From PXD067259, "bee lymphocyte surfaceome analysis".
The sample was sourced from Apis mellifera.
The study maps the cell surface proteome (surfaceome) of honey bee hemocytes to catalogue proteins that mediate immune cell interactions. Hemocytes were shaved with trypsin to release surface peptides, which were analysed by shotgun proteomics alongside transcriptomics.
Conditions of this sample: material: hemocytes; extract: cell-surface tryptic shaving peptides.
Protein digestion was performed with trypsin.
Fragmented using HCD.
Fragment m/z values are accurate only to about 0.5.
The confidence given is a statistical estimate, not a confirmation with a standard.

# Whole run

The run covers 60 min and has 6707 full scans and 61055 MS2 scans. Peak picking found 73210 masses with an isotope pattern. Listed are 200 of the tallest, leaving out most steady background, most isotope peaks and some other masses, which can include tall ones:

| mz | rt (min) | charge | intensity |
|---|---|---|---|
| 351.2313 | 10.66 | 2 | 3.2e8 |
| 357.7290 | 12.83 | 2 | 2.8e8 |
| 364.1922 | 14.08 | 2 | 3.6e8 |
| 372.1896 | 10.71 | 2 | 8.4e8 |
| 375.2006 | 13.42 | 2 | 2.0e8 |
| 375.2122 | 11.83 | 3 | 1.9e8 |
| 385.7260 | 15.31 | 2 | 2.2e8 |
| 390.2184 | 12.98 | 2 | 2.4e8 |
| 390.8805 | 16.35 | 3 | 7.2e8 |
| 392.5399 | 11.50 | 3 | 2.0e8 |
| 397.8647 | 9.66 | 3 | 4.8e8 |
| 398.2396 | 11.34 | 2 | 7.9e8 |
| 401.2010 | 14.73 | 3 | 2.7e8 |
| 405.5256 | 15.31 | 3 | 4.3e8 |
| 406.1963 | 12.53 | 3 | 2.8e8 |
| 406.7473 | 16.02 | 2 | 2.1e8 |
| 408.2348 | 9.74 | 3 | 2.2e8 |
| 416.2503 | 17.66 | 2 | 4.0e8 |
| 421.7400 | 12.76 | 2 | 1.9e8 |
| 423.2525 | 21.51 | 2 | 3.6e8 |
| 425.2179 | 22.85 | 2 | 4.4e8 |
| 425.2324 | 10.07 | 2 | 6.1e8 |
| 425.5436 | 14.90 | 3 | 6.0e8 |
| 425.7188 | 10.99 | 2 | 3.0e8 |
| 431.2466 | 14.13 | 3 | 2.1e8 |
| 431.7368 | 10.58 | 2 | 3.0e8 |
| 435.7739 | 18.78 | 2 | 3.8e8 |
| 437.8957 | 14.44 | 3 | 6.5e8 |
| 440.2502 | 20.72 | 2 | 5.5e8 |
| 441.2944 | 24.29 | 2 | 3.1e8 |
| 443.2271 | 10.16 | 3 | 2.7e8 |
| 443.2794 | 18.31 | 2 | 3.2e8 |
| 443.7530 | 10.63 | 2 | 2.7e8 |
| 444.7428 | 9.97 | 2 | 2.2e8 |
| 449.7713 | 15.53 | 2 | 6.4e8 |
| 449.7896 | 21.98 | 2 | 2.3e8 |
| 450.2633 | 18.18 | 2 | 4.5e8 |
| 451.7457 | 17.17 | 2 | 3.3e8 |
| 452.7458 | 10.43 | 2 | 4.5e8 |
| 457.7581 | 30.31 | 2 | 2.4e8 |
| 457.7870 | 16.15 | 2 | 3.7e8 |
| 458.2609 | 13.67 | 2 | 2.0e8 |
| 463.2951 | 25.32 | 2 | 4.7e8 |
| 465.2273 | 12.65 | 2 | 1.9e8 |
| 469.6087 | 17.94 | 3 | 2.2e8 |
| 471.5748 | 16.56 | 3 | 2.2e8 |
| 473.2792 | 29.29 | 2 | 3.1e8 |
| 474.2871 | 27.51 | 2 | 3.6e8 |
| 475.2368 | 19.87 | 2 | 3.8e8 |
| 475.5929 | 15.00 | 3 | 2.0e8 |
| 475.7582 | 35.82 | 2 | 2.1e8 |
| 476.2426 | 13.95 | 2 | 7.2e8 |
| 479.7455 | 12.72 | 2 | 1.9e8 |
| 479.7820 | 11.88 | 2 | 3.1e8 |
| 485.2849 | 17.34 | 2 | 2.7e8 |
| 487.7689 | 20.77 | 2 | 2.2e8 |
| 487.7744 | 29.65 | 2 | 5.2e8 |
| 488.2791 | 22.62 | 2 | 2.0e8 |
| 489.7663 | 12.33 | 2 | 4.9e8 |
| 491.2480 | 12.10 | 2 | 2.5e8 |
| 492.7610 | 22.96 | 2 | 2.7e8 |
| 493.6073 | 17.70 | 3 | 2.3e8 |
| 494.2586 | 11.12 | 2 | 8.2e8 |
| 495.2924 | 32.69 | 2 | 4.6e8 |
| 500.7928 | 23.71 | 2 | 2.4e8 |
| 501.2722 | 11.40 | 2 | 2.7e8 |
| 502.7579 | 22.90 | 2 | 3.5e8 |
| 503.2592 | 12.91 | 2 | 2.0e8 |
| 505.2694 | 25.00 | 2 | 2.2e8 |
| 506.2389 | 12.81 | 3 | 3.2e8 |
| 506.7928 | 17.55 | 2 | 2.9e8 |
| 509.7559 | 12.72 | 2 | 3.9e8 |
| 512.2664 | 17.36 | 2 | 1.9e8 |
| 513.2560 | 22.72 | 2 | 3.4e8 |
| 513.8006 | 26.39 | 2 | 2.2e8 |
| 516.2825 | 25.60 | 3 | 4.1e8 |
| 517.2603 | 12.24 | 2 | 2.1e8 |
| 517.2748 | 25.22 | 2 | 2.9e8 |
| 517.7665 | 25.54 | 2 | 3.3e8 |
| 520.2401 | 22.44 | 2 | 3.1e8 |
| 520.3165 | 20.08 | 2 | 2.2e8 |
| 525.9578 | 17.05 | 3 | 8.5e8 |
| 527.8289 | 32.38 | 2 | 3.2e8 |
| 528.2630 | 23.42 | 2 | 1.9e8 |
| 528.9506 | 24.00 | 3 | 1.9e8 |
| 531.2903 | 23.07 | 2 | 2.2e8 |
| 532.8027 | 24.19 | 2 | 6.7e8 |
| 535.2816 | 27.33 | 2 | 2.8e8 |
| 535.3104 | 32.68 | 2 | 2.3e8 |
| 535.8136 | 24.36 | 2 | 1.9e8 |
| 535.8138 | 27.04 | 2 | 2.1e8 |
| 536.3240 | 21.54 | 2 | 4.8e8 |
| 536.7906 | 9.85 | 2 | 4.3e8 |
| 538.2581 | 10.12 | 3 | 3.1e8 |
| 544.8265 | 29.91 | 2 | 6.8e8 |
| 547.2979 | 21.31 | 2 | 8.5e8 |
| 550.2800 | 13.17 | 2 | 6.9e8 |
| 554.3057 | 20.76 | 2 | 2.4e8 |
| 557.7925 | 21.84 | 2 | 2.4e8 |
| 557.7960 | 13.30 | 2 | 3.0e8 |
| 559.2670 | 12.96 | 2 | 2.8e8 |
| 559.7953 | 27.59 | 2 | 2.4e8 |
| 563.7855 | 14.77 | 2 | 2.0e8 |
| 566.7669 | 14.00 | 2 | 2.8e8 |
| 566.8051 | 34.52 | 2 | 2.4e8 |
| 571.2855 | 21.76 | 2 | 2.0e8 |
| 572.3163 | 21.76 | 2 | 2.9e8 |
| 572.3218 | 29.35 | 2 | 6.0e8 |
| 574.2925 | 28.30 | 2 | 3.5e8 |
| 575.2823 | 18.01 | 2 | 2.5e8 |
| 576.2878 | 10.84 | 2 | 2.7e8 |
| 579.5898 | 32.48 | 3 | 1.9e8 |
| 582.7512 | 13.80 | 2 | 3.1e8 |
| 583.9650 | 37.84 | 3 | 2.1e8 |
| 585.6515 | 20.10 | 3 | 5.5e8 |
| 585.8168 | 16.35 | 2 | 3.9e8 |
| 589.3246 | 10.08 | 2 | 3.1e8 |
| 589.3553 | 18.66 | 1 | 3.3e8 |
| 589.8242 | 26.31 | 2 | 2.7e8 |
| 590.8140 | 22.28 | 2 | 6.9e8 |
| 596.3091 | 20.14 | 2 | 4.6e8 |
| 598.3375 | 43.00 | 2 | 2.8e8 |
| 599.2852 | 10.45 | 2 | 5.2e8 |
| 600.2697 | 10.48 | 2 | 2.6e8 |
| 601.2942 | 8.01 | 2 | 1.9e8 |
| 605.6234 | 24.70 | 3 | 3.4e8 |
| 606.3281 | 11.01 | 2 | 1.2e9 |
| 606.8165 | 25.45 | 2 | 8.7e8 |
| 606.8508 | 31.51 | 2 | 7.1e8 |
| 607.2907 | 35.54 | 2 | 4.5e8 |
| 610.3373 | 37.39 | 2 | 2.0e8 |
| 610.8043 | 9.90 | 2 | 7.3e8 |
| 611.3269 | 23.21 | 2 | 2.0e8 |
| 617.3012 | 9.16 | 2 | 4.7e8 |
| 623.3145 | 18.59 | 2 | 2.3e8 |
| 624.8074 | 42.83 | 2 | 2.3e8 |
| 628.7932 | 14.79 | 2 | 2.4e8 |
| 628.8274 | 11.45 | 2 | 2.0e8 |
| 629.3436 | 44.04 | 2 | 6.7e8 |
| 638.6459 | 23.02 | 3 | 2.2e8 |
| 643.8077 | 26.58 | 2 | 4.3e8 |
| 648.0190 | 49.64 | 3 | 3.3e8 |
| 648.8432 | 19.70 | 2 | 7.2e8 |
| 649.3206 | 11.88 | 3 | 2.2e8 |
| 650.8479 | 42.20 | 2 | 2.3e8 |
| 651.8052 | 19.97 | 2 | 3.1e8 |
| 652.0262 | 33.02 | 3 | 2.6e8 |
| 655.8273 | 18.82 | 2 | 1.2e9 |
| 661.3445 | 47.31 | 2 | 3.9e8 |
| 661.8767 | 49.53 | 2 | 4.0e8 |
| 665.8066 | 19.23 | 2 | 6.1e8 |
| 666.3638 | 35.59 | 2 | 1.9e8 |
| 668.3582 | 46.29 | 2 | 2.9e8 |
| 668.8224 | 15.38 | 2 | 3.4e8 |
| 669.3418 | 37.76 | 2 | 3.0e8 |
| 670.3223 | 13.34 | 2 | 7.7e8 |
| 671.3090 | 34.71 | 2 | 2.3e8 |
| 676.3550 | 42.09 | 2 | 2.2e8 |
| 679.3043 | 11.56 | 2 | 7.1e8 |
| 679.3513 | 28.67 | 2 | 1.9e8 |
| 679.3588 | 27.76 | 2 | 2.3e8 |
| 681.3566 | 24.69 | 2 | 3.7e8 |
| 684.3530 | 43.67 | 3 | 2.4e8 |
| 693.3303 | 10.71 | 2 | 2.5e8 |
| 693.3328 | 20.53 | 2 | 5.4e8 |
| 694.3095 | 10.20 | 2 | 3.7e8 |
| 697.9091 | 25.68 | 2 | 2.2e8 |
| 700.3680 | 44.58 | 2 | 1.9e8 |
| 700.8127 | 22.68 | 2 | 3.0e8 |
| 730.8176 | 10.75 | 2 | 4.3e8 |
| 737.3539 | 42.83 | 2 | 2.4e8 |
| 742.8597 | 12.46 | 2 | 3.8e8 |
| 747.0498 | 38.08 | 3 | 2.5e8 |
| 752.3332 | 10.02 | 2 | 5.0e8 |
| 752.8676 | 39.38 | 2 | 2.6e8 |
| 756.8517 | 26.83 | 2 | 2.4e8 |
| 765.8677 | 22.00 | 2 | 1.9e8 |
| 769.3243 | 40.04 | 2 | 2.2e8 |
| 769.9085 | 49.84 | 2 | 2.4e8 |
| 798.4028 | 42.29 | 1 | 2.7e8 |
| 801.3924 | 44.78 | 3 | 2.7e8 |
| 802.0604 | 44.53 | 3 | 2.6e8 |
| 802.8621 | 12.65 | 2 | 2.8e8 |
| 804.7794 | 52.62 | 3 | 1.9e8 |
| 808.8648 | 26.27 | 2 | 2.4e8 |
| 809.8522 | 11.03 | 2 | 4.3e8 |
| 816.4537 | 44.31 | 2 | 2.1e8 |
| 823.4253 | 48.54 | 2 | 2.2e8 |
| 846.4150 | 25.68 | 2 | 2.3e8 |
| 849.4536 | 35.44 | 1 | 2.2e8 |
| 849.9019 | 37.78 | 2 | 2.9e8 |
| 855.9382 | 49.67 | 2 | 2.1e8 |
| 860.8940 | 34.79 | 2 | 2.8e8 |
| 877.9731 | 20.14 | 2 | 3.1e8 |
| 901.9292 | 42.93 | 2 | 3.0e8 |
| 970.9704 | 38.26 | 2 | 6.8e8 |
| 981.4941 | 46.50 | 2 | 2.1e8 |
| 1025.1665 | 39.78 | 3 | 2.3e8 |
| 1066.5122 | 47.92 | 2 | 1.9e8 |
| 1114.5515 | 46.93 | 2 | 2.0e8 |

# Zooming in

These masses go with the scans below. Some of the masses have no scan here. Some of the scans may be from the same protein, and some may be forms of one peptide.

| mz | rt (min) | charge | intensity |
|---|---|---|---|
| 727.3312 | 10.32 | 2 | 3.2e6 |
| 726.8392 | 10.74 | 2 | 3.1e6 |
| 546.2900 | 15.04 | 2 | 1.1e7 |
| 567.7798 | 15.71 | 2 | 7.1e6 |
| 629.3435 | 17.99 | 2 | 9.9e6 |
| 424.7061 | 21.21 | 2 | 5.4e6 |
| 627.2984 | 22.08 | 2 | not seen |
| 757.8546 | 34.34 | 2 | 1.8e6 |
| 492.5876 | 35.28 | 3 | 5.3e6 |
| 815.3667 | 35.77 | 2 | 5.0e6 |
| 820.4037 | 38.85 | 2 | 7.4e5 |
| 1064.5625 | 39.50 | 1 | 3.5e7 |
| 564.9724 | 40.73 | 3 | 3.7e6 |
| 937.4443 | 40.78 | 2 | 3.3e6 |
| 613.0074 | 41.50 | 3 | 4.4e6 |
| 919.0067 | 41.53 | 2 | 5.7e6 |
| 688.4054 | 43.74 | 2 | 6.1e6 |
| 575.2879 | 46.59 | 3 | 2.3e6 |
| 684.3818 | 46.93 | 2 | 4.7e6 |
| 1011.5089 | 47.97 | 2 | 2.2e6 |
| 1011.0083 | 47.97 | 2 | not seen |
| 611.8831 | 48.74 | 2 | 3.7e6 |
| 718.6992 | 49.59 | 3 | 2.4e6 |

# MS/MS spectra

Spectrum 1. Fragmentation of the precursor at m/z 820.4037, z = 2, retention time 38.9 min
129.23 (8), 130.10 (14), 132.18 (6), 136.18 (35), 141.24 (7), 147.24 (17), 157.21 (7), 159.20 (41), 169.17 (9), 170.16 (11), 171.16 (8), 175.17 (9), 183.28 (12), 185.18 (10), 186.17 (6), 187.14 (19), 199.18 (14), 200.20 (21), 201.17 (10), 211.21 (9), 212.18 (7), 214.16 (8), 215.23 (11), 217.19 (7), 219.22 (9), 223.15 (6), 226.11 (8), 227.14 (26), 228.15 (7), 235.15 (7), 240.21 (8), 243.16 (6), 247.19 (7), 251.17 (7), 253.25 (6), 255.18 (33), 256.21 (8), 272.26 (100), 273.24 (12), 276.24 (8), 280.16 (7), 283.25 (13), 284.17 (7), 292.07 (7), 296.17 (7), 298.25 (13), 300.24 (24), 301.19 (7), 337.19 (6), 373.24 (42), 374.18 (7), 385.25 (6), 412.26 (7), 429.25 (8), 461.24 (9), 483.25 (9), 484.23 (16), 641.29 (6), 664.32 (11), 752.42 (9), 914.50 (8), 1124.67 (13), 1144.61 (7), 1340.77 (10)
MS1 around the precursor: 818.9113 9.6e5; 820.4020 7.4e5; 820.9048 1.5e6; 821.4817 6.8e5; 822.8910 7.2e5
Peptide call: WIESPLSYYQPEK
P(correct): 0.99
Labelled peaks: 129.23 [y1-H2O], 130.10 [y1-NH3], 136.18 [imm(Y)], 147.24 [y1], 272.26 [a2], 276.24 [y2], 283.25 [b2-NH3], 300.24 [b2], 373.24 [y3], 374.18 [y3 M+1], 429.25 [b3], 483.25 [y4-H2O], 484.23 [y4-NH3], 664.32 [y5], 914.50 [y7], 1124.67 [y9], 1340.77 [y11]

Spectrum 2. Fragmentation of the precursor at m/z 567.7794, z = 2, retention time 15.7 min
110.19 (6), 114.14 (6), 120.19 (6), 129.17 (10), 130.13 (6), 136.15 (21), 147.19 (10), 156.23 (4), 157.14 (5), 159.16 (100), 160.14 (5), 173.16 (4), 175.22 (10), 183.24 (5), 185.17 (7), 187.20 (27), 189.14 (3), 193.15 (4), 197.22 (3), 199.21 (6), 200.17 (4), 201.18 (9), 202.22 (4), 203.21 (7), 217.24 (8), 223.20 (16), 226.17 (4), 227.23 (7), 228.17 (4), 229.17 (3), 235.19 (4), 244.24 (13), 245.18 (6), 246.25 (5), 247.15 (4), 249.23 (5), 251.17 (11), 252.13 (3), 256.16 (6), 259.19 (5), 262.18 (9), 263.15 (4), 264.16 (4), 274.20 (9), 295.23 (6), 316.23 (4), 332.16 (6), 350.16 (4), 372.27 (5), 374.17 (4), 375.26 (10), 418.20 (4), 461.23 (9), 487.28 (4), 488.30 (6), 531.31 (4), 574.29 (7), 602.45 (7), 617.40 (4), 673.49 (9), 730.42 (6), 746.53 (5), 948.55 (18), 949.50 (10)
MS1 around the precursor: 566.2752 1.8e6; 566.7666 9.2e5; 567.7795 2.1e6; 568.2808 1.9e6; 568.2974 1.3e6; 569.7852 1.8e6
Peptide call: SVSDEELLDK
P(correct): 0.99
Labelled peaks: 129.17 [y1-H2O], 147.19 [y1], 159.16 [a2], 187.20 [b2], 244.24 [y2-H2O], 256.16 [b3-H2O], 262.18 [y2], 274.20 [b3], 375.26 [y3], 488.30 [y4], 617.40 [y5], 746.53 [y6], 948.55 [y8], 949.50 [y8 M+1]

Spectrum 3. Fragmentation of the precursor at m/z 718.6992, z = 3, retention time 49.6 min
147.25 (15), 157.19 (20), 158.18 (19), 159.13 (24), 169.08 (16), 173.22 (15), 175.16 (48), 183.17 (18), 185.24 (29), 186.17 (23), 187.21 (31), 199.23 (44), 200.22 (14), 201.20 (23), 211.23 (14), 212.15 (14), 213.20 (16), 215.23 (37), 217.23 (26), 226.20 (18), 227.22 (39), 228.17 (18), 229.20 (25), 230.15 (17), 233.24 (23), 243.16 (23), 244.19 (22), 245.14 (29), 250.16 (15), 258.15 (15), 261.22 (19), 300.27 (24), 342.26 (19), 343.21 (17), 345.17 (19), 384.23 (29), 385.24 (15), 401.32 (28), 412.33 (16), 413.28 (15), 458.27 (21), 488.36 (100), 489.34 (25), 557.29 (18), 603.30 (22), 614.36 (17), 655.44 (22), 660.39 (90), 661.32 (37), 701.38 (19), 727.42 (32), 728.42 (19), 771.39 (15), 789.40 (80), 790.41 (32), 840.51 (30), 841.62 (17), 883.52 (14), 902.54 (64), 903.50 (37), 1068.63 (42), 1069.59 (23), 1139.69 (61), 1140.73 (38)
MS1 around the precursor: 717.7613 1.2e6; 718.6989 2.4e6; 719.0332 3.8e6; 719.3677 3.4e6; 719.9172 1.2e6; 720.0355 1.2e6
Peptide call: NASFHGILLDAILEGDSPER
P(correct): 0.99
Labelled peaks: 157.19 [y1-H2O], 175.16 [y1], 201.20 [y3²⁺], 384.23 [y3-NH3], 401.32 [y3], 488.36 [y4], 489.34 [y4 M+1], 557.29 [b5], 603.30 [y5], 614.36 [b6], 660.39 [y6], 661.32 [y6 M+1], 727.42 [b7], 728.42 [b7 M+1], 771.39 [y7-H2O or y14²⁺], 789.40 [y7], 790.41 [y7 M+1], 840.51 [b8], 841.62 [b8 M+1], 902.54 [y8], 903.50 [y8 M+1], 1068.63 [b10], 1069.59 [b10 M+1], 1139.69 [b11], 1140.73 [b11 M+1]

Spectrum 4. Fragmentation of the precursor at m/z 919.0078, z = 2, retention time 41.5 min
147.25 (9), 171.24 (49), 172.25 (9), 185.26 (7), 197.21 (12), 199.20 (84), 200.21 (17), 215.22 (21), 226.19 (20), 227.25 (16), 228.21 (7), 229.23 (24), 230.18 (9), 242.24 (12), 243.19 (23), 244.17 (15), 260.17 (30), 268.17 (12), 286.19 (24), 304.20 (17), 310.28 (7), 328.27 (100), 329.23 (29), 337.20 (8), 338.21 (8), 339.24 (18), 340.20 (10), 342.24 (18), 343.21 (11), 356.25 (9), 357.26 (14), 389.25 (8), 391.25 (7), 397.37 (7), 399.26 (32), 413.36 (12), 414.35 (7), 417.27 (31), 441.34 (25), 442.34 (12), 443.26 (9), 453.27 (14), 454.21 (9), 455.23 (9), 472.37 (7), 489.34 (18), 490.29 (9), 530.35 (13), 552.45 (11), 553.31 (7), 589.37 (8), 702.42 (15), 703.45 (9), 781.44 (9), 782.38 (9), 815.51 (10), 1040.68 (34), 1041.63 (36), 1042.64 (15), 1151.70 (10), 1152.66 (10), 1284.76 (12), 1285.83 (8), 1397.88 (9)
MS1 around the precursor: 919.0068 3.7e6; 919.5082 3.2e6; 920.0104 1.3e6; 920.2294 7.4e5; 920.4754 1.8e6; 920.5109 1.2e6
Peptide call: VVEIIDQPQLNVNDLK
P(correct): 0.99
Labelled peaks: 147.25 [y1], 171.24 [a2], 199.20 [b2], 242.24 [y2-H2O], 243.19 [y2-NH3], 260.17 [y2], 310.28 [b3-H2O], 328.27 [b3], 357.26 [y3-H2O], 413.36 [a4], 441.34 [b4], 489.34 [y4], 702.42 [y6], 815.51 [y7], 1040.68 [y9], 1151.70 [y10-NH3]

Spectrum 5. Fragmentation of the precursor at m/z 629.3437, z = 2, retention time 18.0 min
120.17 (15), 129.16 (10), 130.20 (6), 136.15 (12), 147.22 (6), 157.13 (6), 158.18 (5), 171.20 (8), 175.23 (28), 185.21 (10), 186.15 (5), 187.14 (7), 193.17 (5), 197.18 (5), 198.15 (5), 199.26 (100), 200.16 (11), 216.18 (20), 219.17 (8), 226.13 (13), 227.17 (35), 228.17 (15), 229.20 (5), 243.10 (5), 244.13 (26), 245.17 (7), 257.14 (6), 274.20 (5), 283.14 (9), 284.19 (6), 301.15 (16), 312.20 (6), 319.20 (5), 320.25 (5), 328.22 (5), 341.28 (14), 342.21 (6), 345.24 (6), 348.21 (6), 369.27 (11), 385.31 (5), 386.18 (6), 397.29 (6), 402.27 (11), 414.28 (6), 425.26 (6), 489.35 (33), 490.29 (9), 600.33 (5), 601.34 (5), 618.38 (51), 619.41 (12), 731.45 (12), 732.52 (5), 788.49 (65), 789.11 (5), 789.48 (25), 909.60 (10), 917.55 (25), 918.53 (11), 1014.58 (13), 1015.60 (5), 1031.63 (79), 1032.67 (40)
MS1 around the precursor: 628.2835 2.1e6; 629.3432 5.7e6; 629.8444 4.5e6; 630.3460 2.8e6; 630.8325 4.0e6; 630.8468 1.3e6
Peptide call: LINEGIESGAVR
P(correct): 0.99
Labelled peaks: 157.13 [y1-H2O], 175.23 [y1], 199.26 [a2], 227.17 [b2], 257.14 [y2-NH3], 274.20 [y2], 328.22 [y3-NH3], 341.28 [b3], 345.24 [y3], 385.31 [y4-NH3], 402.27 [y4], 489.35 [y5], 490.29 [y5 M+1], 600.33 [y6-H2O], 601.34 [y6-NH3], 618.38 [y6], 619.41 [y6 M+1], 731.45 [y7], 732.52 [y7 M+1], 788.49 [y8], 917.55 [y9], 918.53 [y9 M+1], 1014.58 [y10-NH3], 1015.60 [y10-NH3 M+1], 1031.63 [y10], 1032.67 [y10 M+1]

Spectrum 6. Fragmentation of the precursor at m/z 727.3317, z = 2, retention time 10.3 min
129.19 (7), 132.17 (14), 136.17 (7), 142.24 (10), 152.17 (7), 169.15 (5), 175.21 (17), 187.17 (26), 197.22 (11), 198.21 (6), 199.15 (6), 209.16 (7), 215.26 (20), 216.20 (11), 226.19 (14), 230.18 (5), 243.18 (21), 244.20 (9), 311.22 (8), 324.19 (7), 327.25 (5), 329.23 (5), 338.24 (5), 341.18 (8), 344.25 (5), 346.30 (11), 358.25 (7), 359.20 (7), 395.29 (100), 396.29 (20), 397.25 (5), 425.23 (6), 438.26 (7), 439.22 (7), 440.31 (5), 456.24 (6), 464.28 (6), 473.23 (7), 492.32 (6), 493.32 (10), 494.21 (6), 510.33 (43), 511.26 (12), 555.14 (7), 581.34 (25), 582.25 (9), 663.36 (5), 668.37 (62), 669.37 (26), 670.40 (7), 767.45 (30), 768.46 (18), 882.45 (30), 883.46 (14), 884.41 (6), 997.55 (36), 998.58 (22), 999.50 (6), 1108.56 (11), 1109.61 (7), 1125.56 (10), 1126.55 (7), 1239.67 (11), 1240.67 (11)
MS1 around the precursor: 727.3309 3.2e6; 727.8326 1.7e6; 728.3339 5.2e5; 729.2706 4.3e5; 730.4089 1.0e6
Peptide call: LTNQDDVSAN[+0.9840]GYR
P(correct): 0.95
Labelled peaks: 136.17 [imm(Y)], 175.21 [y1], 187.17 [a2], 197.22 [b2-H2O], 215.26 [b2], 311.22 [b3-H2O], 329.23 [b3], 338.24 [y2], 395.29 [y3], 396.29 [y3 M+1], 439.22 [b4-H2O], 492.32 [y4-H2O], 493.32 [y4-NH3], 510.33 [y4], 511.26 [y4 M+1], 581.34 [y5], 582.25 [y5 M+1], 668.37 [y6], 767.45 [y7], 882.45 [y8], 883.46 [y8 M+1], 997.55 [y9], 998.58 [y9 M+1], 1108.56 [y10-NH3], 1109.61 [y10-NH3 M+1], 1125.56 [y10], 1126.55 [y10 M+1], 1239.67 [y11]

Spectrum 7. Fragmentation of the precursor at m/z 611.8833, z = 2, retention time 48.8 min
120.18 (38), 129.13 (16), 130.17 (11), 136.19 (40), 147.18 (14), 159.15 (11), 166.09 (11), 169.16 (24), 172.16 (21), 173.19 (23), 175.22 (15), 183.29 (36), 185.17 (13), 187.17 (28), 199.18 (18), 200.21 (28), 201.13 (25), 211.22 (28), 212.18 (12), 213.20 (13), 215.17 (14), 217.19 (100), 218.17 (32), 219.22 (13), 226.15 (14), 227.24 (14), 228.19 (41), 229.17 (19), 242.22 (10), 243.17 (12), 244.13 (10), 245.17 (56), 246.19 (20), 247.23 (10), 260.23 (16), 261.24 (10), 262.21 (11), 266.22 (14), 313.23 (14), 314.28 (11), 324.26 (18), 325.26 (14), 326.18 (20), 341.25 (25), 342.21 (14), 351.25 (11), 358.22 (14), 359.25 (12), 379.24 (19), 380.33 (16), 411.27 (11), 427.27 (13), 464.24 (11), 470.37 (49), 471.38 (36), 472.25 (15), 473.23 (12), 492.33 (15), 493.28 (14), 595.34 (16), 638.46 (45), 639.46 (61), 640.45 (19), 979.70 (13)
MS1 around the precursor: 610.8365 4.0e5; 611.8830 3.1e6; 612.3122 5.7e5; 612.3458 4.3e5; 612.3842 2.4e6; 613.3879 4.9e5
Peptide call: MLLNIPAPILK
P(correct): 0.99
Labelled peaks: 129.13 [y1-H2O], 147.18 [y1], 217.19 [a2], 242.22 [y2-H2O], 243.17 [y2-NH3], 245.17 [b2], 260.23 [y2], 358.22 [b3], 470.37 [y4], 638.46 [y6]

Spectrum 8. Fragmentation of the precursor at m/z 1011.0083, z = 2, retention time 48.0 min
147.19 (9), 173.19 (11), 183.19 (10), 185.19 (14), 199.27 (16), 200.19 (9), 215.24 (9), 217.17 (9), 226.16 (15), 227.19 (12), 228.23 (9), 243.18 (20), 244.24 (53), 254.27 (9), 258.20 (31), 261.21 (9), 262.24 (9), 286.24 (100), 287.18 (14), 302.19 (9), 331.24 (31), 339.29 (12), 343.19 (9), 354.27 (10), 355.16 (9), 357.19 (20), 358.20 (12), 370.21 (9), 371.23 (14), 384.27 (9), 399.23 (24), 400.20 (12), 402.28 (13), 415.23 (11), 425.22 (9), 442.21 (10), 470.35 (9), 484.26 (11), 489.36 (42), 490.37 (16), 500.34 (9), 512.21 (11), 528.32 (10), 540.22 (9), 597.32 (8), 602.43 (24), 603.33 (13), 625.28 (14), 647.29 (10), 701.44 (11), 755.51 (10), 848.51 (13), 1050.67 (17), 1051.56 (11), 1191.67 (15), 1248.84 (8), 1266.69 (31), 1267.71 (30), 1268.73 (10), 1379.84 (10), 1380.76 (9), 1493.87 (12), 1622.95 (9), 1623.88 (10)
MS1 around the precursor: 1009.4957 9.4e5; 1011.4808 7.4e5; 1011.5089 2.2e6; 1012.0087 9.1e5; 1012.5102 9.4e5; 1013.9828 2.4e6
Peptide call: DGLIENLSESDFVISASPK
P(correct): 0.99
Labelled peaks: 147.19 [y1], 173.19 [b2], 226.16 [y2-H2O], 244.24 [y2], 258.20 [a3], 286.24 [b3], 331.24 [y3], 371.23 [a4], 384.27 [y4-H2O], 399.23 [b4], 402.28 [y4], 489.36 [y5], 490.37 [y5 M+1], 500.34 [a5], 528.32 [b5], 602.43 [y6], 625.28 [b6-NH3], 701.44 [y7], 755.51 [b7], 848.51 [y8], 1050.67 [y10], 1051.56 [y10 M+1], 1266.69 [y12], 1267.71 [y12 M+1], 1379.84 [y13], 1380.76 [y13 M+1], 1493.87 [y14], 1622.95 [y15], 1623.88 [y15 M+1]

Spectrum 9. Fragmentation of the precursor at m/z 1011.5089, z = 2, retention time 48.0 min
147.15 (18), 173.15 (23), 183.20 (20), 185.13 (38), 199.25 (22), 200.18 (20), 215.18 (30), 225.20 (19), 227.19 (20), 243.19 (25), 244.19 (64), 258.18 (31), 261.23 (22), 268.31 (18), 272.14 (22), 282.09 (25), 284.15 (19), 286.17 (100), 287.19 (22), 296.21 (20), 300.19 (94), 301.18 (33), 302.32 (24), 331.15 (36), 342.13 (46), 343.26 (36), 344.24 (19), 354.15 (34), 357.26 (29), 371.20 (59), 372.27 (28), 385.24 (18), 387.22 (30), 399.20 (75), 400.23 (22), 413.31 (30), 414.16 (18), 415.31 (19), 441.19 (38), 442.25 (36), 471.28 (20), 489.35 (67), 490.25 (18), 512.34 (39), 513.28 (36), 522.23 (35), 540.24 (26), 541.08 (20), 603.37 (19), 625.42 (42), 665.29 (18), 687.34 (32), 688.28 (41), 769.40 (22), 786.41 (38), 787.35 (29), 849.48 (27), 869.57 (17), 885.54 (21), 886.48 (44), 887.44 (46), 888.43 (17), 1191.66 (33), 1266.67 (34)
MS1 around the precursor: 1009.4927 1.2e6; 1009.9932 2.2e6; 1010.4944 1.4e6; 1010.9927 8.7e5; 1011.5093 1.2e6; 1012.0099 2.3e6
Peptide call: DGLIENLSESDFVISASPK selected as M+1
P(correct): 0.90
Labelled peaks: 147.15 [y1], 173.15 [b2], 227.19 [y2-NH3], 244.19 [y2], 258.18 [a3], 286.17 [b3], 331.15 [y3], 371.20 [a4], 385.24 [y4-NH3], 399.20 [b4], 400.23 [b4 M+1], 471.28 [y5-H2O], 489.35 [y5], 490.25 [y5 M+1], 1266.67 [y12]

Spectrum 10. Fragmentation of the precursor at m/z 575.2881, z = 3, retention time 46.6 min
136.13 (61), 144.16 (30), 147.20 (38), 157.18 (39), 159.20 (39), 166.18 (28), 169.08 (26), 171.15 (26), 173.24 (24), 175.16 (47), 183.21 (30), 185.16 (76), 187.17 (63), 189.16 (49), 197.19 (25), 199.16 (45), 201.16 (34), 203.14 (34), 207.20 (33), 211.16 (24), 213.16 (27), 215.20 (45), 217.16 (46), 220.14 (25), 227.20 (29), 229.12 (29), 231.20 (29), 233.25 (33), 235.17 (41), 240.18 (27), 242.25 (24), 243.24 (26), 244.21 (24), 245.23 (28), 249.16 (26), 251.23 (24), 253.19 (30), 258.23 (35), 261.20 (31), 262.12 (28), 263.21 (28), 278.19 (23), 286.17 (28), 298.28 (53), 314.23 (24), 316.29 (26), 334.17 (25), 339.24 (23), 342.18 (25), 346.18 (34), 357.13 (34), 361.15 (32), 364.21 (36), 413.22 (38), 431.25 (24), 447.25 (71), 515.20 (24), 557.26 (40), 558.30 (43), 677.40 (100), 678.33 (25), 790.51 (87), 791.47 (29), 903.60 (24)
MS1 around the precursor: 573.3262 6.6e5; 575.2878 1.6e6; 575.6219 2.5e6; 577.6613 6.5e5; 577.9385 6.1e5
Peptide call: DTSFEQLILTETNGR
P(correct): 0.99
Labelled peaks: 157.18 [y1-H2O], 175.16 [y1], 189.16 [a2], 199.16 [b2-H2O], 217.16 [b2], 286.17 [b3-H2O], 339.24 [y6²⁺], 346.18 [y3], 447.25 [y4], 677.40 [y6], 678.33 [y6 M+1], 790.51 [y7], 791.47 [y7 M+1], 903.60 [y8]

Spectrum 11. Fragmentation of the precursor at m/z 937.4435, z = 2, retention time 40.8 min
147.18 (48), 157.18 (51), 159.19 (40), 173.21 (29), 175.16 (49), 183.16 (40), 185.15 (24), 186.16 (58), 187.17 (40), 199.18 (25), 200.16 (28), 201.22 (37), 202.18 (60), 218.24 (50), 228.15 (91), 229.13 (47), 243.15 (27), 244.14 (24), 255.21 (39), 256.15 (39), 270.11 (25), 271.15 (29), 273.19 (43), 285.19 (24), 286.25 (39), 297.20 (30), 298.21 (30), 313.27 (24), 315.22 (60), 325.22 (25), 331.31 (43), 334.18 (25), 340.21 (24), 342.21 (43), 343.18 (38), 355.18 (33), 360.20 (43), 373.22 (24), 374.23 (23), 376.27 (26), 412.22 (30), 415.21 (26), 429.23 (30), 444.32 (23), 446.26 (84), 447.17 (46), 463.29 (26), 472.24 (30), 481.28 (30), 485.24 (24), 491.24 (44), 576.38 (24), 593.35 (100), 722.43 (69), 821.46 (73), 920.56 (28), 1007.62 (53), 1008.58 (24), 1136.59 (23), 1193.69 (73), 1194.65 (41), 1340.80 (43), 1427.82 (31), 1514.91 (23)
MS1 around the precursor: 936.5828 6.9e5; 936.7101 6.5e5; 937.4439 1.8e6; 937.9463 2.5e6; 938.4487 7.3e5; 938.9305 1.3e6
Peptide call: SSANSSFGESVVEFDLAK
P(correct): 0.99
Labelled peaks: 147.18 [y1 or a2], 175.16 [b2], 200.16 [y2-H2O], 218.24 [y2], 228.15 [b3-H2O], 313.27 [y3-H2O], 331.31 [y3], 342.21 [b4-H2O], 360.20 [b4], 429.23 [b5-H2O], 446.26 [y4], 576.38 [y5-NH3], 593.35 [y5], 722.43 [y6], 821.46 [y7], 920.56 [y8], 1007.62 [y9], 1008.58 [y9 M+1], 1136.59 [y10], 1193.69 [y11], 1194.65 [y11 M+1], 1340.80 [y12], 1427.82 [y13], 1514.91 [y14]

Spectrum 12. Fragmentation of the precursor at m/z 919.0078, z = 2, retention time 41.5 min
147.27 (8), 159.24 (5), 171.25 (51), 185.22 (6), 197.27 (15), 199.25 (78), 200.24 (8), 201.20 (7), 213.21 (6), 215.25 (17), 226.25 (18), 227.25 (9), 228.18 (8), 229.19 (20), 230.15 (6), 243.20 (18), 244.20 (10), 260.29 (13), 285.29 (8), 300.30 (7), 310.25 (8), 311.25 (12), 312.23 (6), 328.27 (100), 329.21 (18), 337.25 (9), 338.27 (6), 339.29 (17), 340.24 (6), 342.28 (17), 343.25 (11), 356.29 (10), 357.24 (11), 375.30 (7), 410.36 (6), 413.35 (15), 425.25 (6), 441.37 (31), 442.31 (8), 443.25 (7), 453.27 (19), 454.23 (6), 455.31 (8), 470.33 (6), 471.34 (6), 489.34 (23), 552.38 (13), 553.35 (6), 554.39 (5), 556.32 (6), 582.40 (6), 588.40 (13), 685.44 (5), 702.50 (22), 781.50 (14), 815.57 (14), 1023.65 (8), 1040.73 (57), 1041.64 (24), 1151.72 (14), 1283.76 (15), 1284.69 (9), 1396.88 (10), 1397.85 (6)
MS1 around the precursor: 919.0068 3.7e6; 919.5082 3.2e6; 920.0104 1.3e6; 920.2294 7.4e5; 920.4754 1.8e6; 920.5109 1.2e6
The same precursor as scan 4 and at about the same time. The peaks in common include scan 4's b3, b4, y1, y2, y4, y6, y7 and y9.
Peptide call: VVEIIDQPQLNVNDLK
P(correct): 0.99
Labelled peaks: 147.27 [y1], 171.25 [a2], 199.25 [b2], 243.20 [y2-NH3], 260.29 [y2], 300.30 [a3], 310.25 [b3-H2O], 311.25 [b3-NH3], 328.27 [b3], 357.24 [y3-H2O], 375.30 [y3], 413.35 [a4], 441.37 [b4], 442.31 [b4 M+1], 471.34 [y4-H2O], 489.34 [y4], 588.40 [y5], 685.44 [y6-NH3], 702.50 [y6], 815.57 [y7], 1023.65 [y9-NH3], 1040.73 [y9], 1041.64 [y9 M+1], 1151.72 [y10-NH3], 1283.76 [y11], 1284.69 [y11 M+1], 1396.88 [y12], 1397.85 [y12 M+1]

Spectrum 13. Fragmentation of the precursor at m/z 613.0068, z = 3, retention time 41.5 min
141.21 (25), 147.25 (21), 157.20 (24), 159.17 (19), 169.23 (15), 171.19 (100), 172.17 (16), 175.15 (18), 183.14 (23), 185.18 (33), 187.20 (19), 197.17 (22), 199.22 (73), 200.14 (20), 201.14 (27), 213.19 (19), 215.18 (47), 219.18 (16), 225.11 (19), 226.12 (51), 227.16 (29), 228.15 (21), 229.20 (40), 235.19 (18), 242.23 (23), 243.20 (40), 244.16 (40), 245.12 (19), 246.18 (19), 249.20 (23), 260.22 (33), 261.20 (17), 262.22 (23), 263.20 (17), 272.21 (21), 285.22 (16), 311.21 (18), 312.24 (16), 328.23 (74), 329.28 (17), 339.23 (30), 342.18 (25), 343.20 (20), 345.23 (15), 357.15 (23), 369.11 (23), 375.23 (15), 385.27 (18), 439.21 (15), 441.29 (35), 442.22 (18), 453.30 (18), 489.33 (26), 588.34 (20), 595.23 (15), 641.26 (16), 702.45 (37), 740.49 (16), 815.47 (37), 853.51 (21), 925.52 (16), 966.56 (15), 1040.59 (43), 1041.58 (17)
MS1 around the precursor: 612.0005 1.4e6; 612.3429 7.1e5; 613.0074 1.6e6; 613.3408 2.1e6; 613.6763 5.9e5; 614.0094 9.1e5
Same neutral mass as scan 4, at another charge and at about the same time. Recurring here: scan 4's b3, b4, y1, y2, y4, y6, y7 and y9.
Peptide call: VVEIIDQPQLNVNDLK
P(correct): 0.99
Labelled peaks: 147.25 [y1], 171.19 [a2], 199.22 [b2], 242.23 [y2-H2O], 243.20 [y2-NH3], 260.22 [y2], 328.23 [b3], 375.23 [y3], 441.29 [b4], 489.33 [y4], 588.34 [y5], 702.45 [y6], 815.47 [y7], 1040.59 [y9], 1041.58 [y9 M+1]

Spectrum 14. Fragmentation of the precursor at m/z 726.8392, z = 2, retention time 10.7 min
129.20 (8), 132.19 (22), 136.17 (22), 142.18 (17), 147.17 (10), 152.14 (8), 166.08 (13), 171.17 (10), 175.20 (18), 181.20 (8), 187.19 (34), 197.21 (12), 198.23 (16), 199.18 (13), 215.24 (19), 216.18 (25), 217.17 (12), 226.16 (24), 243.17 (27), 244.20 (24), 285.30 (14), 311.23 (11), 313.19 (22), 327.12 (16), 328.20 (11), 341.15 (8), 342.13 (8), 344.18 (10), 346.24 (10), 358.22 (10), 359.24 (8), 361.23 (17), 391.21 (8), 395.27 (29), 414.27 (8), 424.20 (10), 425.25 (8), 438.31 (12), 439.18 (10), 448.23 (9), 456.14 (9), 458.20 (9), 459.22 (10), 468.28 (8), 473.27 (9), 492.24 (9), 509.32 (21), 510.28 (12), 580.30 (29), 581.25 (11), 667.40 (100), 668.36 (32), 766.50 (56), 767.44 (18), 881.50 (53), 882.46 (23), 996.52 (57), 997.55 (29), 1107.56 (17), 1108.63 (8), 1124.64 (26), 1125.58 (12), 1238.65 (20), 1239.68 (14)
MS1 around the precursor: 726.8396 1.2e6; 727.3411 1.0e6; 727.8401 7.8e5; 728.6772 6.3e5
Against scan 6, the neutral mass is about 0.98 Da lighter. Recurring here: scan 6's b2, y1 and y3.
Peptide call: LTNQDDVSANGYR
P(correct): 0.99
Labelled peaks: 136.17 [imm(Y)], 175.20 [y1], 187.19 [a2], 197.21 [b2-H2O], 215.24 [b2], 311.23 [b3-H2O], 395.27 [y3], 509.32 [y4], 580.30 [y5], 581.25 [y5 M+1], 667.40 [y6], 668.36 [y6 M+1], 766.50 [y7], 767.44 [y7 M+1], 881.50 [y8], 882.46 [y8 M+1], 996.52 [y9], 997.55 [y9 M+1], 1107.56 [y10-NH3], 1108.63 [y10-NH3 M+1], 1124.64 [y10], 1125.58 [y10 M+1], 1238.65 [y11], 1239.68 [y11 M+1]

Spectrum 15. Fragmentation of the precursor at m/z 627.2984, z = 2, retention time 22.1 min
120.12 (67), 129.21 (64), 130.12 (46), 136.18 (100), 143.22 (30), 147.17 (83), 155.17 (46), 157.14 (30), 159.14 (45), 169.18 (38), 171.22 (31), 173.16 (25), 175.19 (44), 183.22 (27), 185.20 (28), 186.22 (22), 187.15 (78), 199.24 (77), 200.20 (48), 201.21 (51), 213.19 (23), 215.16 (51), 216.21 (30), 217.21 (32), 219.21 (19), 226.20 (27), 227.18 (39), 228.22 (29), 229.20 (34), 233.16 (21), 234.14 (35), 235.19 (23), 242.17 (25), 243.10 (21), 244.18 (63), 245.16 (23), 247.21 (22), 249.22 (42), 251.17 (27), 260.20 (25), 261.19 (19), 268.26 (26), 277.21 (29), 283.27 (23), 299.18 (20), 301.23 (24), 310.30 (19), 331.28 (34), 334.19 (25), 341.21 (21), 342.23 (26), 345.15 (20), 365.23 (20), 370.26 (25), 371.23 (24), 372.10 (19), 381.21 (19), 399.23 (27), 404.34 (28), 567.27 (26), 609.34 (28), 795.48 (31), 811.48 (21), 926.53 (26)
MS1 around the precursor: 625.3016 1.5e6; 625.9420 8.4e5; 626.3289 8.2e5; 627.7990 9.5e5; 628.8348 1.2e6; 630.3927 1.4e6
Peptide call: VDLDEDYGLSK
P(correct): 0.99
Labelled peaks: 129.21 [y1-H2O], 136.18 [imm(Y)], 147.17 [y1], 187.15 [a2], 215.16 [b2], 234.14 [y2], 310.30 [b3-H2O], 404.34 [y4], 567.27 [y5], 811.48 [y7], 926.53 [y8]

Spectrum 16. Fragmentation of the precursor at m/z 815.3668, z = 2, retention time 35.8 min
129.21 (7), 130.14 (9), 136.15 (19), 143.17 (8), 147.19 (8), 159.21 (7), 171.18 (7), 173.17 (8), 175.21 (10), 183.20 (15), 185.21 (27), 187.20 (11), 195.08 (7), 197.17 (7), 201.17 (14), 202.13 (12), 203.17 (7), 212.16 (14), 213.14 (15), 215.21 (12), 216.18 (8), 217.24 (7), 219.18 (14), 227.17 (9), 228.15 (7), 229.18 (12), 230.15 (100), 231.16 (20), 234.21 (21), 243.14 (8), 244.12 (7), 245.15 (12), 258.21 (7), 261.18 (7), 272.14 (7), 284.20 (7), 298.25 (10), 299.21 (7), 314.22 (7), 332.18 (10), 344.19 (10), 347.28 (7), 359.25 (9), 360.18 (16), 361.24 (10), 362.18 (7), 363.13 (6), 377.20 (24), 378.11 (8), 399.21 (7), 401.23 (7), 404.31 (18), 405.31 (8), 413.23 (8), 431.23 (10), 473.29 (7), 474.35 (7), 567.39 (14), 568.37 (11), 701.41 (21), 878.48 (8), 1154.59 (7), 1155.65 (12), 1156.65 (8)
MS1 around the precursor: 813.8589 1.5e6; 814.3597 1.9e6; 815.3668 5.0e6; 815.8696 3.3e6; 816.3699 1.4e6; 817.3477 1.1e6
Compared with scan 15, the neutral mass is about 376.14 Da heavier. Shared peaks include that scan's y1, y2, y4 and y5.
Peptide call: DNFVDLDEDYGLSK
P(correct): 0.99
Labelled peaks: 129.21 [y1-H2O], 130.14 [y1-NH3], 136.15 [imm(Y)], 147.19 [y1], 212.16 [b2-H2O], 213.14 [b2-NH3], 230.15 [b2], 234.21 [y2], 347.28 [y3], 359.25 [b3-H2O], 360.18 [b3-NH3], 377.20 [b3], 378.11 [b3 M+1], 404.31 [y4], 567.39 [y5], 1154.59 [y10]

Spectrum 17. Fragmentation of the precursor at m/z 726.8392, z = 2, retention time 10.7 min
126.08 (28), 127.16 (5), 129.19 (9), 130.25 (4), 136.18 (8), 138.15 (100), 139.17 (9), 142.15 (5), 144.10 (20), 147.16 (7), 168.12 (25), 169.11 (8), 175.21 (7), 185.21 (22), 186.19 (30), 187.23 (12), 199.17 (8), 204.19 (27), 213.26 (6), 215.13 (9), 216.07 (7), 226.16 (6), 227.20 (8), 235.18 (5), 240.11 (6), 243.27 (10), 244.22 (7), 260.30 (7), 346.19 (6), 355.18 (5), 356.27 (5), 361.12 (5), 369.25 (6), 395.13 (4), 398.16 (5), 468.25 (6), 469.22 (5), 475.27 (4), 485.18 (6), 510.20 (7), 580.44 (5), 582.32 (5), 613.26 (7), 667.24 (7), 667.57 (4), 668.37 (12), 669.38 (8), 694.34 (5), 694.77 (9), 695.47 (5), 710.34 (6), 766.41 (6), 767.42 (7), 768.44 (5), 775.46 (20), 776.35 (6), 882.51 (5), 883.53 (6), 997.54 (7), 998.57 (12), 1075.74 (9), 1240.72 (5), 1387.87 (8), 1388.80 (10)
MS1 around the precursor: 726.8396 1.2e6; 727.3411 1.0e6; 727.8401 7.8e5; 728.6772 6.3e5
The same precursor as scan 14 and at about the same time. Shared peaks include that scan's b2, y1, y3, y5, y6 and y7.
Peptide call: LTNQDDVSANGYR
P(correct): 0.90
Labelled peaks: 136.18 [imm(Y)], 175.21 [y1], 215.13 [b2], 395.13 [y3], 580.44 [y5], 667.24 [y6], 766.41 [y7]

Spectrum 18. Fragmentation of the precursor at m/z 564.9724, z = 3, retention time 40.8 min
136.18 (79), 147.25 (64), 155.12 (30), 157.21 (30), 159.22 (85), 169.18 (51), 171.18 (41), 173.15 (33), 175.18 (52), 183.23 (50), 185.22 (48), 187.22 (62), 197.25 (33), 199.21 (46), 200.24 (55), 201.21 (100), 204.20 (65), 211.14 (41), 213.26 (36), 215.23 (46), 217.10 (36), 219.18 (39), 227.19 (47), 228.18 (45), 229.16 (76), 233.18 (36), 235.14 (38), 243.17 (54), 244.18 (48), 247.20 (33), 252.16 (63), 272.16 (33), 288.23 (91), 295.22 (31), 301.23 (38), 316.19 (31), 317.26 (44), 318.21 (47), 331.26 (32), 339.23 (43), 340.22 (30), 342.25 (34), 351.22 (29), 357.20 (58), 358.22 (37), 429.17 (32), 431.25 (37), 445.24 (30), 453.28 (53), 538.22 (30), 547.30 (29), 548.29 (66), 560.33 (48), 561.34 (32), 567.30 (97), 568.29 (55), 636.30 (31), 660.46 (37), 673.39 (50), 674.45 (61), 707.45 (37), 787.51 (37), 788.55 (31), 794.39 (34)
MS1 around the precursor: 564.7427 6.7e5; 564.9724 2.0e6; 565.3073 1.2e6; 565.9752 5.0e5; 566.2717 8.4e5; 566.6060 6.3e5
Peptide call: NHSNNLNLLLENIGK
P(correct): 0.99
Labelled peaks: 147.25 [y1], 204.20 [y2], 252.16 [b2], 317.26 [y3], 339.23 [b3], 431.25 [y4], 453.28 [b4], 560.33 [y5], 567.30 [b5], 673.39 [y6], 794.39 [b7]

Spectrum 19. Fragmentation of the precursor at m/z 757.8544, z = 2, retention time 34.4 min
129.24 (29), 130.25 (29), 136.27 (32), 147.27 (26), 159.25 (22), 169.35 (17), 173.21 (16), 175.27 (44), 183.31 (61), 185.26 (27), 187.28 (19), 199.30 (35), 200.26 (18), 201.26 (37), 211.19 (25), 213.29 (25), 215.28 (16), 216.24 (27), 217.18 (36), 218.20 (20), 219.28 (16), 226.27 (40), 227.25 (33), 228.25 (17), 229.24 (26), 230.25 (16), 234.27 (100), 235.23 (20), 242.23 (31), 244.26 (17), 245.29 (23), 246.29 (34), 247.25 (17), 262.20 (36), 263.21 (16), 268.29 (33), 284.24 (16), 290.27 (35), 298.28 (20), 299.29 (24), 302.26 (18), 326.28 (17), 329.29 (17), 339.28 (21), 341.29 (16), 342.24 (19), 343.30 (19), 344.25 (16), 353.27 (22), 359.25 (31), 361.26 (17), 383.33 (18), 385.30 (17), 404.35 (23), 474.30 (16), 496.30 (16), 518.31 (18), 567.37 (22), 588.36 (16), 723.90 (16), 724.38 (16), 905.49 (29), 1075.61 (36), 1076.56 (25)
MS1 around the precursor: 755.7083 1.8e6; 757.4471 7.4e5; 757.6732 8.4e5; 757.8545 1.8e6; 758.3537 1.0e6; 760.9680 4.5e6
Against scan 16, the neutral mass is about 115.02 Da lighter. The peaks in common include scan 16's y1, y4 and y5. Moved by the same mass: scan 16's b3 to 262.20 (b2 here).
Peptide call: NFVDLDEDYGLSK
P(correct): 0.99
Labelled peaks: 129.24 [y1-H2O], 136.27 [imm(Y)], 147.27 [y1], 216.24 [y2-H2O], 234.27 [y2 or a2], 244.26 [b2-H2O], 245.29 [b2-NH3], 262.20 [b2], 329.29 [y3-H2O], 343.30 [b3-H2O], 361.26 [b3], 404.35 [y4], 567.37 [y5]

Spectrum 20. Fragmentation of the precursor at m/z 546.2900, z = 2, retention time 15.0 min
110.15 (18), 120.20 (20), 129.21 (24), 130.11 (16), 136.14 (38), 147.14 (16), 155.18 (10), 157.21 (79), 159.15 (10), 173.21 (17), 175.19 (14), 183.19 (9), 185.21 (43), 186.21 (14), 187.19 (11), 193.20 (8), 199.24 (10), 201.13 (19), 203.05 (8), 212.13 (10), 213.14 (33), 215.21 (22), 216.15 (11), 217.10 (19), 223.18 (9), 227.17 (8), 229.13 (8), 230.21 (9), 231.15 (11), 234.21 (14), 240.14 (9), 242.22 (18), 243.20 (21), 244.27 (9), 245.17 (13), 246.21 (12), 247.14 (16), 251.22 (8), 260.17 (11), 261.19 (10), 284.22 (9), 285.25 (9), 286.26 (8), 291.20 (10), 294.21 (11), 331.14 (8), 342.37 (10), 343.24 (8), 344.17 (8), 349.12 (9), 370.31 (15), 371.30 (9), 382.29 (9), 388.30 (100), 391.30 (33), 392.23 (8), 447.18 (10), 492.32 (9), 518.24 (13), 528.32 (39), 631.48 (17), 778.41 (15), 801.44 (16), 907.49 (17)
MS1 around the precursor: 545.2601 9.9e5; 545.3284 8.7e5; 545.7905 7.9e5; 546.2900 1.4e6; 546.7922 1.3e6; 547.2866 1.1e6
Peptide call: AIEGTQTPFK
P(correct): 0.99
Labelled peaks: 120.20 [imm(F)], 147.14 [y1], 157.21 [a2], 185.21 [b2], 294.21 [y2], 391.30 [y3], 392.23 [y3 M+1], 492.32 [y4], 778.41 [y7], 907.49 [y8]

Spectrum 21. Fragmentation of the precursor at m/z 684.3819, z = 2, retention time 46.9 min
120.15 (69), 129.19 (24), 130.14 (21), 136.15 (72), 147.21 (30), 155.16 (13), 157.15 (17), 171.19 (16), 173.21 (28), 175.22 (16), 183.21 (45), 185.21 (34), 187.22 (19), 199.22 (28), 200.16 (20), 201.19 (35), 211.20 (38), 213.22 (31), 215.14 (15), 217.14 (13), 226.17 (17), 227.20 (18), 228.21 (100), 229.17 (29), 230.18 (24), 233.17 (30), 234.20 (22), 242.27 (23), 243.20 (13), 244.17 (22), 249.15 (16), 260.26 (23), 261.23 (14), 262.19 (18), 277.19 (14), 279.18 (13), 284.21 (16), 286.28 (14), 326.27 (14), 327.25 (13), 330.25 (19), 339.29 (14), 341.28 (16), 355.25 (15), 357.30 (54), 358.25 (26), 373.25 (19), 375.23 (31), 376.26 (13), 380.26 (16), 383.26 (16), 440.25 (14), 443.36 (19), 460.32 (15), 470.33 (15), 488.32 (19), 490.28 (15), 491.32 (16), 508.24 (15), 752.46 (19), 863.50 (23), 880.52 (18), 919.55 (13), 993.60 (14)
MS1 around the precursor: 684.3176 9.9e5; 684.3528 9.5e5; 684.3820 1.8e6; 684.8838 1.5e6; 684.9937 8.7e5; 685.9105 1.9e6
Peptide call: INFIQTYDILK
P(correct): 0.99
Labelled peaks: 120.15 [imm(F)], 129.19 [y1-H2O], 136.15 [imm(Y)], 147.21 [y1], 211.20 [b2-NH3], 228.21 [b2], 242.27 [y2-H2O], 260.26 [y2], 326.27 [y5²⁺], 355.25 [y3-H2O], 357.30 [b3-H2O], 373.25 [y3], 375.23 [b3], 460.32 [a4], 470.33 [b4-H2O or y4-H2O], 488.32 [y4 or b4], 752.46 [y6], 863.50 [b7-NH3 or y7-NH3], 880.52 [y7 or b7], 993.60 [y8]

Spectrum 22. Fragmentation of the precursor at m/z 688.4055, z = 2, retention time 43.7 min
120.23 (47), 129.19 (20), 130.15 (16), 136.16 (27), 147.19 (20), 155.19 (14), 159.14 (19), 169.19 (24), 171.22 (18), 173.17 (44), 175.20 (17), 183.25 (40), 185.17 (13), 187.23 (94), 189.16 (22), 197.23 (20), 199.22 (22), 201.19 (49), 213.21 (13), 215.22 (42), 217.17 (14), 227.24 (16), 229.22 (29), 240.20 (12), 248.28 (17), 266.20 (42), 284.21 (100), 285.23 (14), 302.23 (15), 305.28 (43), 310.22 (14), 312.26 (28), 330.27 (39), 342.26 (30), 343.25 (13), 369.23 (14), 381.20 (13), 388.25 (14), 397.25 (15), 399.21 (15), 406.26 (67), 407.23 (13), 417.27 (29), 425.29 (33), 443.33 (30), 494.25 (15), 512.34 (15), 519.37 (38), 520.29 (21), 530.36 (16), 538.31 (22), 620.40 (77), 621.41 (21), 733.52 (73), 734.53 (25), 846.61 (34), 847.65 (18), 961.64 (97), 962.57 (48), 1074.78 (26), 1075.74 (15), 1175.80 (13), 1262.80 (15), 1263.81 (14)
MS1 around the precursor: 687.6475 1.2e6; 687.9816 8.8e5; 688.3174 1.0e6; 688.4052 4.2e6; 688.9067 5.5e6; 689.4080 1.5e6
Peptide call: ISTIDIITLTGTK
P(correct): 0.99
Labelled peaks: 129.19 [y1-H2O], 147.19 [y1], 173.17 [a2], 183.25 [b2-H2O], 201.19 [b2], 248.28 [y2], 284.21 [b3-H2O], 302.23 [b3], 305.28 [y3], 388.25 [y4-H2O], 397.25 [b4-H2O], 406.26 [y4], 407.23 [y4 M+1], 512.34 [b5-H2O], 519.37 [y5], 530.36 [b5], 620.40 [y6], 621.41 [y6 M+1], 733.52 [y7], 734.53 [y7 M+1], 846.61 [y8], 847.65 [y8 M+1], 961.64 [y9], 962.57 [y9 M+1], 1074.78 [y10], 1075.74 [y10 M+1], 1175.80 [y11], 1262.80 [y12], 1263.81 [y12 M+1]

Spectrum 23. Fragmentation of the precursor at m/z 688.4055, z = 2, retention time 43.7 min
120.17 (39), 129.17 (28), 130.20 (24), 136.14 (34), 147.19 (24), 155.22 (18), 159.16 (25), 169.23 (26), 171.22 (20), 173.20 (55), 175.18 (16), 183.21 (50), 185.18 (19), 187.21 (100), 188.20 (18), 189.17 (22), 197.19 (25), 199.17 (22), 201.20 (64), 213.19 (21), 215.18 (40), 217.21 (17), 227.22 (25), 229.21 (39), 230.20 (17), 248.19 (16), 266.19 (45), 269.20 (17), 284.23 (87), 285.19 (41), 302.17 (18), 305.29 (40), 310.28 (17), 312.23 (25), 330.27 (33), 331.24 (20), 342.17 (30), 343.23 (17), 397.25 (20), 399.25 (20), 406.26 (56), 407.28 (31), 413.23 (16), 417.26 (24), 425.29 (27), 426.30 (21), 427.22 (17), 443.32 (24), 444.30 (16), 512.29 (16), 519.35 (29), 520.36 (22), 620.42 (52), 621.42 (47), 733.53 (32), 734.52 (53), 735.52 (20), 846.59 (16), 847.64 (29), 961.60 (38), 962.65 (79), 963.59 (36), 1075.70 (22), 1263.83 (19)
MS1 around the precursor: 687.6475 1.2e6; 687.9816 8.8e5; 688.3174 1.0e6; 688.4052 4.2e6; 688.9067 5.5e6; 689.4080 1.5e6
The same precursor as scan 22 and at about the same time. Recurring here: that scan's y2, y3, y4, y5, y6, y7, y8 and y9.
Peptide call: ISTIDIITLTGTK
P(correct): 0.99
Labelled peaks: 129.17 [y1-H2O], 147.19 [y1], 173.20 [a2], 183.21 [b2-H2O], 201.20 [b2], 248.19 [y2], 284.23 [b3-H2O], 302.17 [b3], 305.29 [y3], 397.25 [b4-H2O], 406.26 [y4], 512.29 [b5-H2O], 519.35 [y5], 620.42 [y6], 733.53 [y7], 846.59 [y8], 961.60 [y9]

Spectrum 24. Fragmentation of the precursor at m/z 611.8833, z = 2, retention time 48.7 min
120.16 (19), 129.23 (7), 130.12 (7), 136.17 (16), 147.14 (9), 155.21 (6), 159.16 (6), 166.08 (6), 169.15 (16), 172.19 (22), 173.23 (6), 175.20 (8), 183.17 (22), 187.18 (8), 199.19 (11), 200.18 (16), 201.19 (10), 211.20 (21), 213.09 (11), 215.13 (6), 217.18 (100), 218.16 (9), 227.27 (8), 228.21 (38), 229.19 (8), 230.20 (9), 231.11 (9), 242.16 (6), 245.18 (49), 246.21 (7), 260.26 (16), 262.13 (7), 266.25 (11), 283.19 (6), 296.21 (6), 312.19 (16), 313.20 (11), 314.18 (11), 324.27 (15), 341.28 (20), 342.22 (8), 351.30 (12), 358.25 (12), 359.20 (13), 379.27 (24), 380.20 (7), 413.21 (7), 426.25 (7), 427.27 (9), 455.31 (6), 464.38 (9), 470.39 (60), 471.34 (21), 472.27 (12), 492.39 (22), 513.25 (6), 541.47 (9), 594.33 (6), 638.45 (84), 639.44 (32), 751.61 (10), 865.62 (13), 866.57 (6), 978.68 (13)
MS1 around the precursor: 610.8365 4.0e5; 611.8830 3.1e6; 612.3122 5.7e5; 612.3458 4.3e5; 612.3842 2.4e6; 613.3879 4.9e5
The same precursor as scan 7 and at about the same time. The peaks in common include that scan's b2, b3, y1, y2, y4 and y6.
Peptide call: MLLNIPAPILK
P(correct): 0.99
Labelled peaks: 129.23 [y1-H2O], 130.12 [y1-NH3], 147.14 [y1], 217.18 [a2], 242.16 [y2-H2O], 245.18 [b2], 260.26 [y2], 358.25 [b3], 455.31 [b4-NH3], 470.39 [y4], 471.34 [y4 M+1], 472.27 [b4], 541.47 [y5], 638.45 [y6], 639.44 [y6 M+1], 751.61 [y7], 865.62 [y8], 866.57 [y8 M+1], 978.68 [y9]

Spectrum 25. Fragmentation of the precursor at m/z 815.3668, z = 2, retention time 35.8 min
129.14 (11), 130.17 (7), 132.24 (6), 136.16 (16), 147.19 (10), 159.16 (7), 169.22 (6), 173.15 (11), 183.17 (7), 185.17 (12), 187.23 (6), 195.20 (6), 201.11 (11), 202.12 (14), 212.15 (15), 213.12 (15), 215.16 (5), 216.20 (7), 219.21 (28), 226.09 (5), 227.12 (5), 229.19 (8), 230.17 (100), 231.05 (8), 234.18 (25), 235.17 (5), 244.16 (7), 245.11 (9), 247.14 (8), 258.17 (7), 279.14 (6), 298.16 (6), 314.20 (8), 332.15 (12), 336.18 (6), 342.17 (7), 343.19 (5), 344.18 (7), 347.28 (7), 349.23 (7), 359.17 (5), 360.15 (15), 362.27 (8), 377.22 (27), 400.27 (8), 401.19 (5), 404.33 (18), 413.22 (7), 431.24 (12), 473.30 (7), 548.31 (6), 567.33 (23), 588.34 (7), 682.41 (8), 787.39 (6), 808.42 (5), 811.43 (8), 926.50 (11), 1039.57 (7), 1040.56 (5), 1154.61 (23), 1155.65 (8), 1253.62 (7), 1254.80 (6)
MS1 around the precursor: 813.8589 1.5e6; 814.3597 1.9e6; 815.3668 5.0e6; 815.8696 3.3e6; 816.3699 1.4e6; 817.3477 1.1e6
Same precursor as scan 16 and at about the same time. Shared peaks include that scan's b2, b3, y1, y2, y3, y4, y5 and y10.
Peptide call: DNFVDLDEDYGLSK
P(correct): 0.99
Labelled peaks: 129.14 [y1-H2O], 136.16 [imm(Y)], 147.19 [y1], 202.12 [a2], 212.15 [b2-H2O], 213.12 [b2-NH3], 216.20 [y2-H2O], 230.17 [b2], 234.18 [y2], 347.28 [y3], 349.23 [a3], 359.17 [b3-H2O], 360.15 [b3-NH3], 377.22 [b3], 404.33 [y4], 567.33 [y5], 682.41 [y6], 811.43 [y7], 926.50 [y8], 1039.57 [y9], 1040.56 [y9 M+1], 1154.61 [y10], 1155.65 [y10 M+1], 1253.62 [y11], 1254.80 [y11 M+1]

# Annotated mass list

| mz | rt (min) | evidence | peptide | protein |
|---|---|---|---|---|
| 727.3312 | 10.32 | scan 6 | LTNQDDVSAN[+0.9840]GYR | Fatty acid synthase (A0A7M7H069) |
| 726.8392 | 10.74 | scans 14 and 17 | LTNQDDVSANGYR | Fatty acid synthase (A0A7M7H069) |
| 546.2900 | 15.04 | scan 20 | AIEGTQTPFK | Fatty acid synthase (A0A7M7H069) |
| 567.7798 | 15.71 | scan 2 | SVSDEELLDK | Fatty acid synthase (A0A7M7H069) |
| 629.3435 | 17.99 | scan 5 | LINEGIESGAVR | Fatty acid synthase (A0A7M7H069) |
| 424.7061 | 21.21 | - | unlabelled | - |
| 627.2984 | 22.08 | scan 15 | VDLDEDYGLSK | Fatty acid synthase (A0A7M7H069) |
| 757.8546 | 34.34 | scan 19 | NFVDLDEDYGLSK | Fatty acid synthase (A0A7M7H069) |
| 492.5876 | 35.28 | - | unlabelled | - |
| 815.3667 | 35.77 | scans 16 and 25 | DNFVDLDEDYGLSK | Fatty acid synthase (A0A7M7H069) |
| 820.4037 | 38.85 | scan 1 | WIESPLSYYQPEK | Fatty acid synthase (A0A7M7H069) |
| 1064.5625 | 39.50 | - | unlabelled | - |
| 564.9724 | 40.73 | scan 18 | NHSNNLNLLLENIGK | Fatty acid synthase (A0A7M7H069) |
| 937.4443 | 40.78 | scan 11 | SSANSSFGESVVEFDLAK | Fatty acid synthase (A0A7M7H069) |
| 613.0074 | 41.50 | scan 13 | VVEIIDQPQLNVNDLK | Fatty acid synthase (A0A7M7H069) |
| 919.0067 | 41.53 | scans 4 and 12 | VVEIIDQPQLNVNDLK | Fatty acid synthase (A0A7M7H069) |
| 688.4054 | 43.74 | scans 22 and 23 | ISTIDIITLTGTK | Fatty acid synthase (A0A7M7H069) |
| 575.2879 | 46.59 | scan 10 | DTSFEQLILTETNGR | Fatty acid synthase (A0A7M7H069) |
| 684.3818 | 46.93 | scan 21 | INFIQTYDILK | Fatty acid synthase (A0A7M7H069) |
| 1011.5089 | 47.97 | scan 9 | DGLIENLSESDFVISASPK selected as M+1 | Fatty acid synthase (A0A7M7H069) |
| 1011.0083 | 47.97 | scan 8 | DGLIENLSESDFVISASPK | Fatty acid synthase (A0A7M7H069) |
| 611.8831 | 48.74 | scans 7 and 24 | MLLNIPAPILK | Fatty acid synthase (A0A7M7H069) |
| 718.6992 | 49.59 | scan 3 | NASFHGILLDAILEGDSPER | Fatty acid synthase (A0A7M7H069) |

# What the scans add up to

- Scans 1, 2, 3, 4, 5, 6, 7, 8, 9, 10, 11, 12, 13, 14, 15, 16, 17, 18, 19, 20, 21, 22, 23, 24 and 25: 17 peptides of Fatty acid synthase (412815, A0A7M7H069). These scans cover residues 815-829, 875-892, 990-1000, 1450-1462, 1630-1644, 1693-1712, 1718-1729, 1845-1857, 1881-1899, 2147-2156, 2248-2260, 2274-2310 and 2342-2355 of its 2388 residues.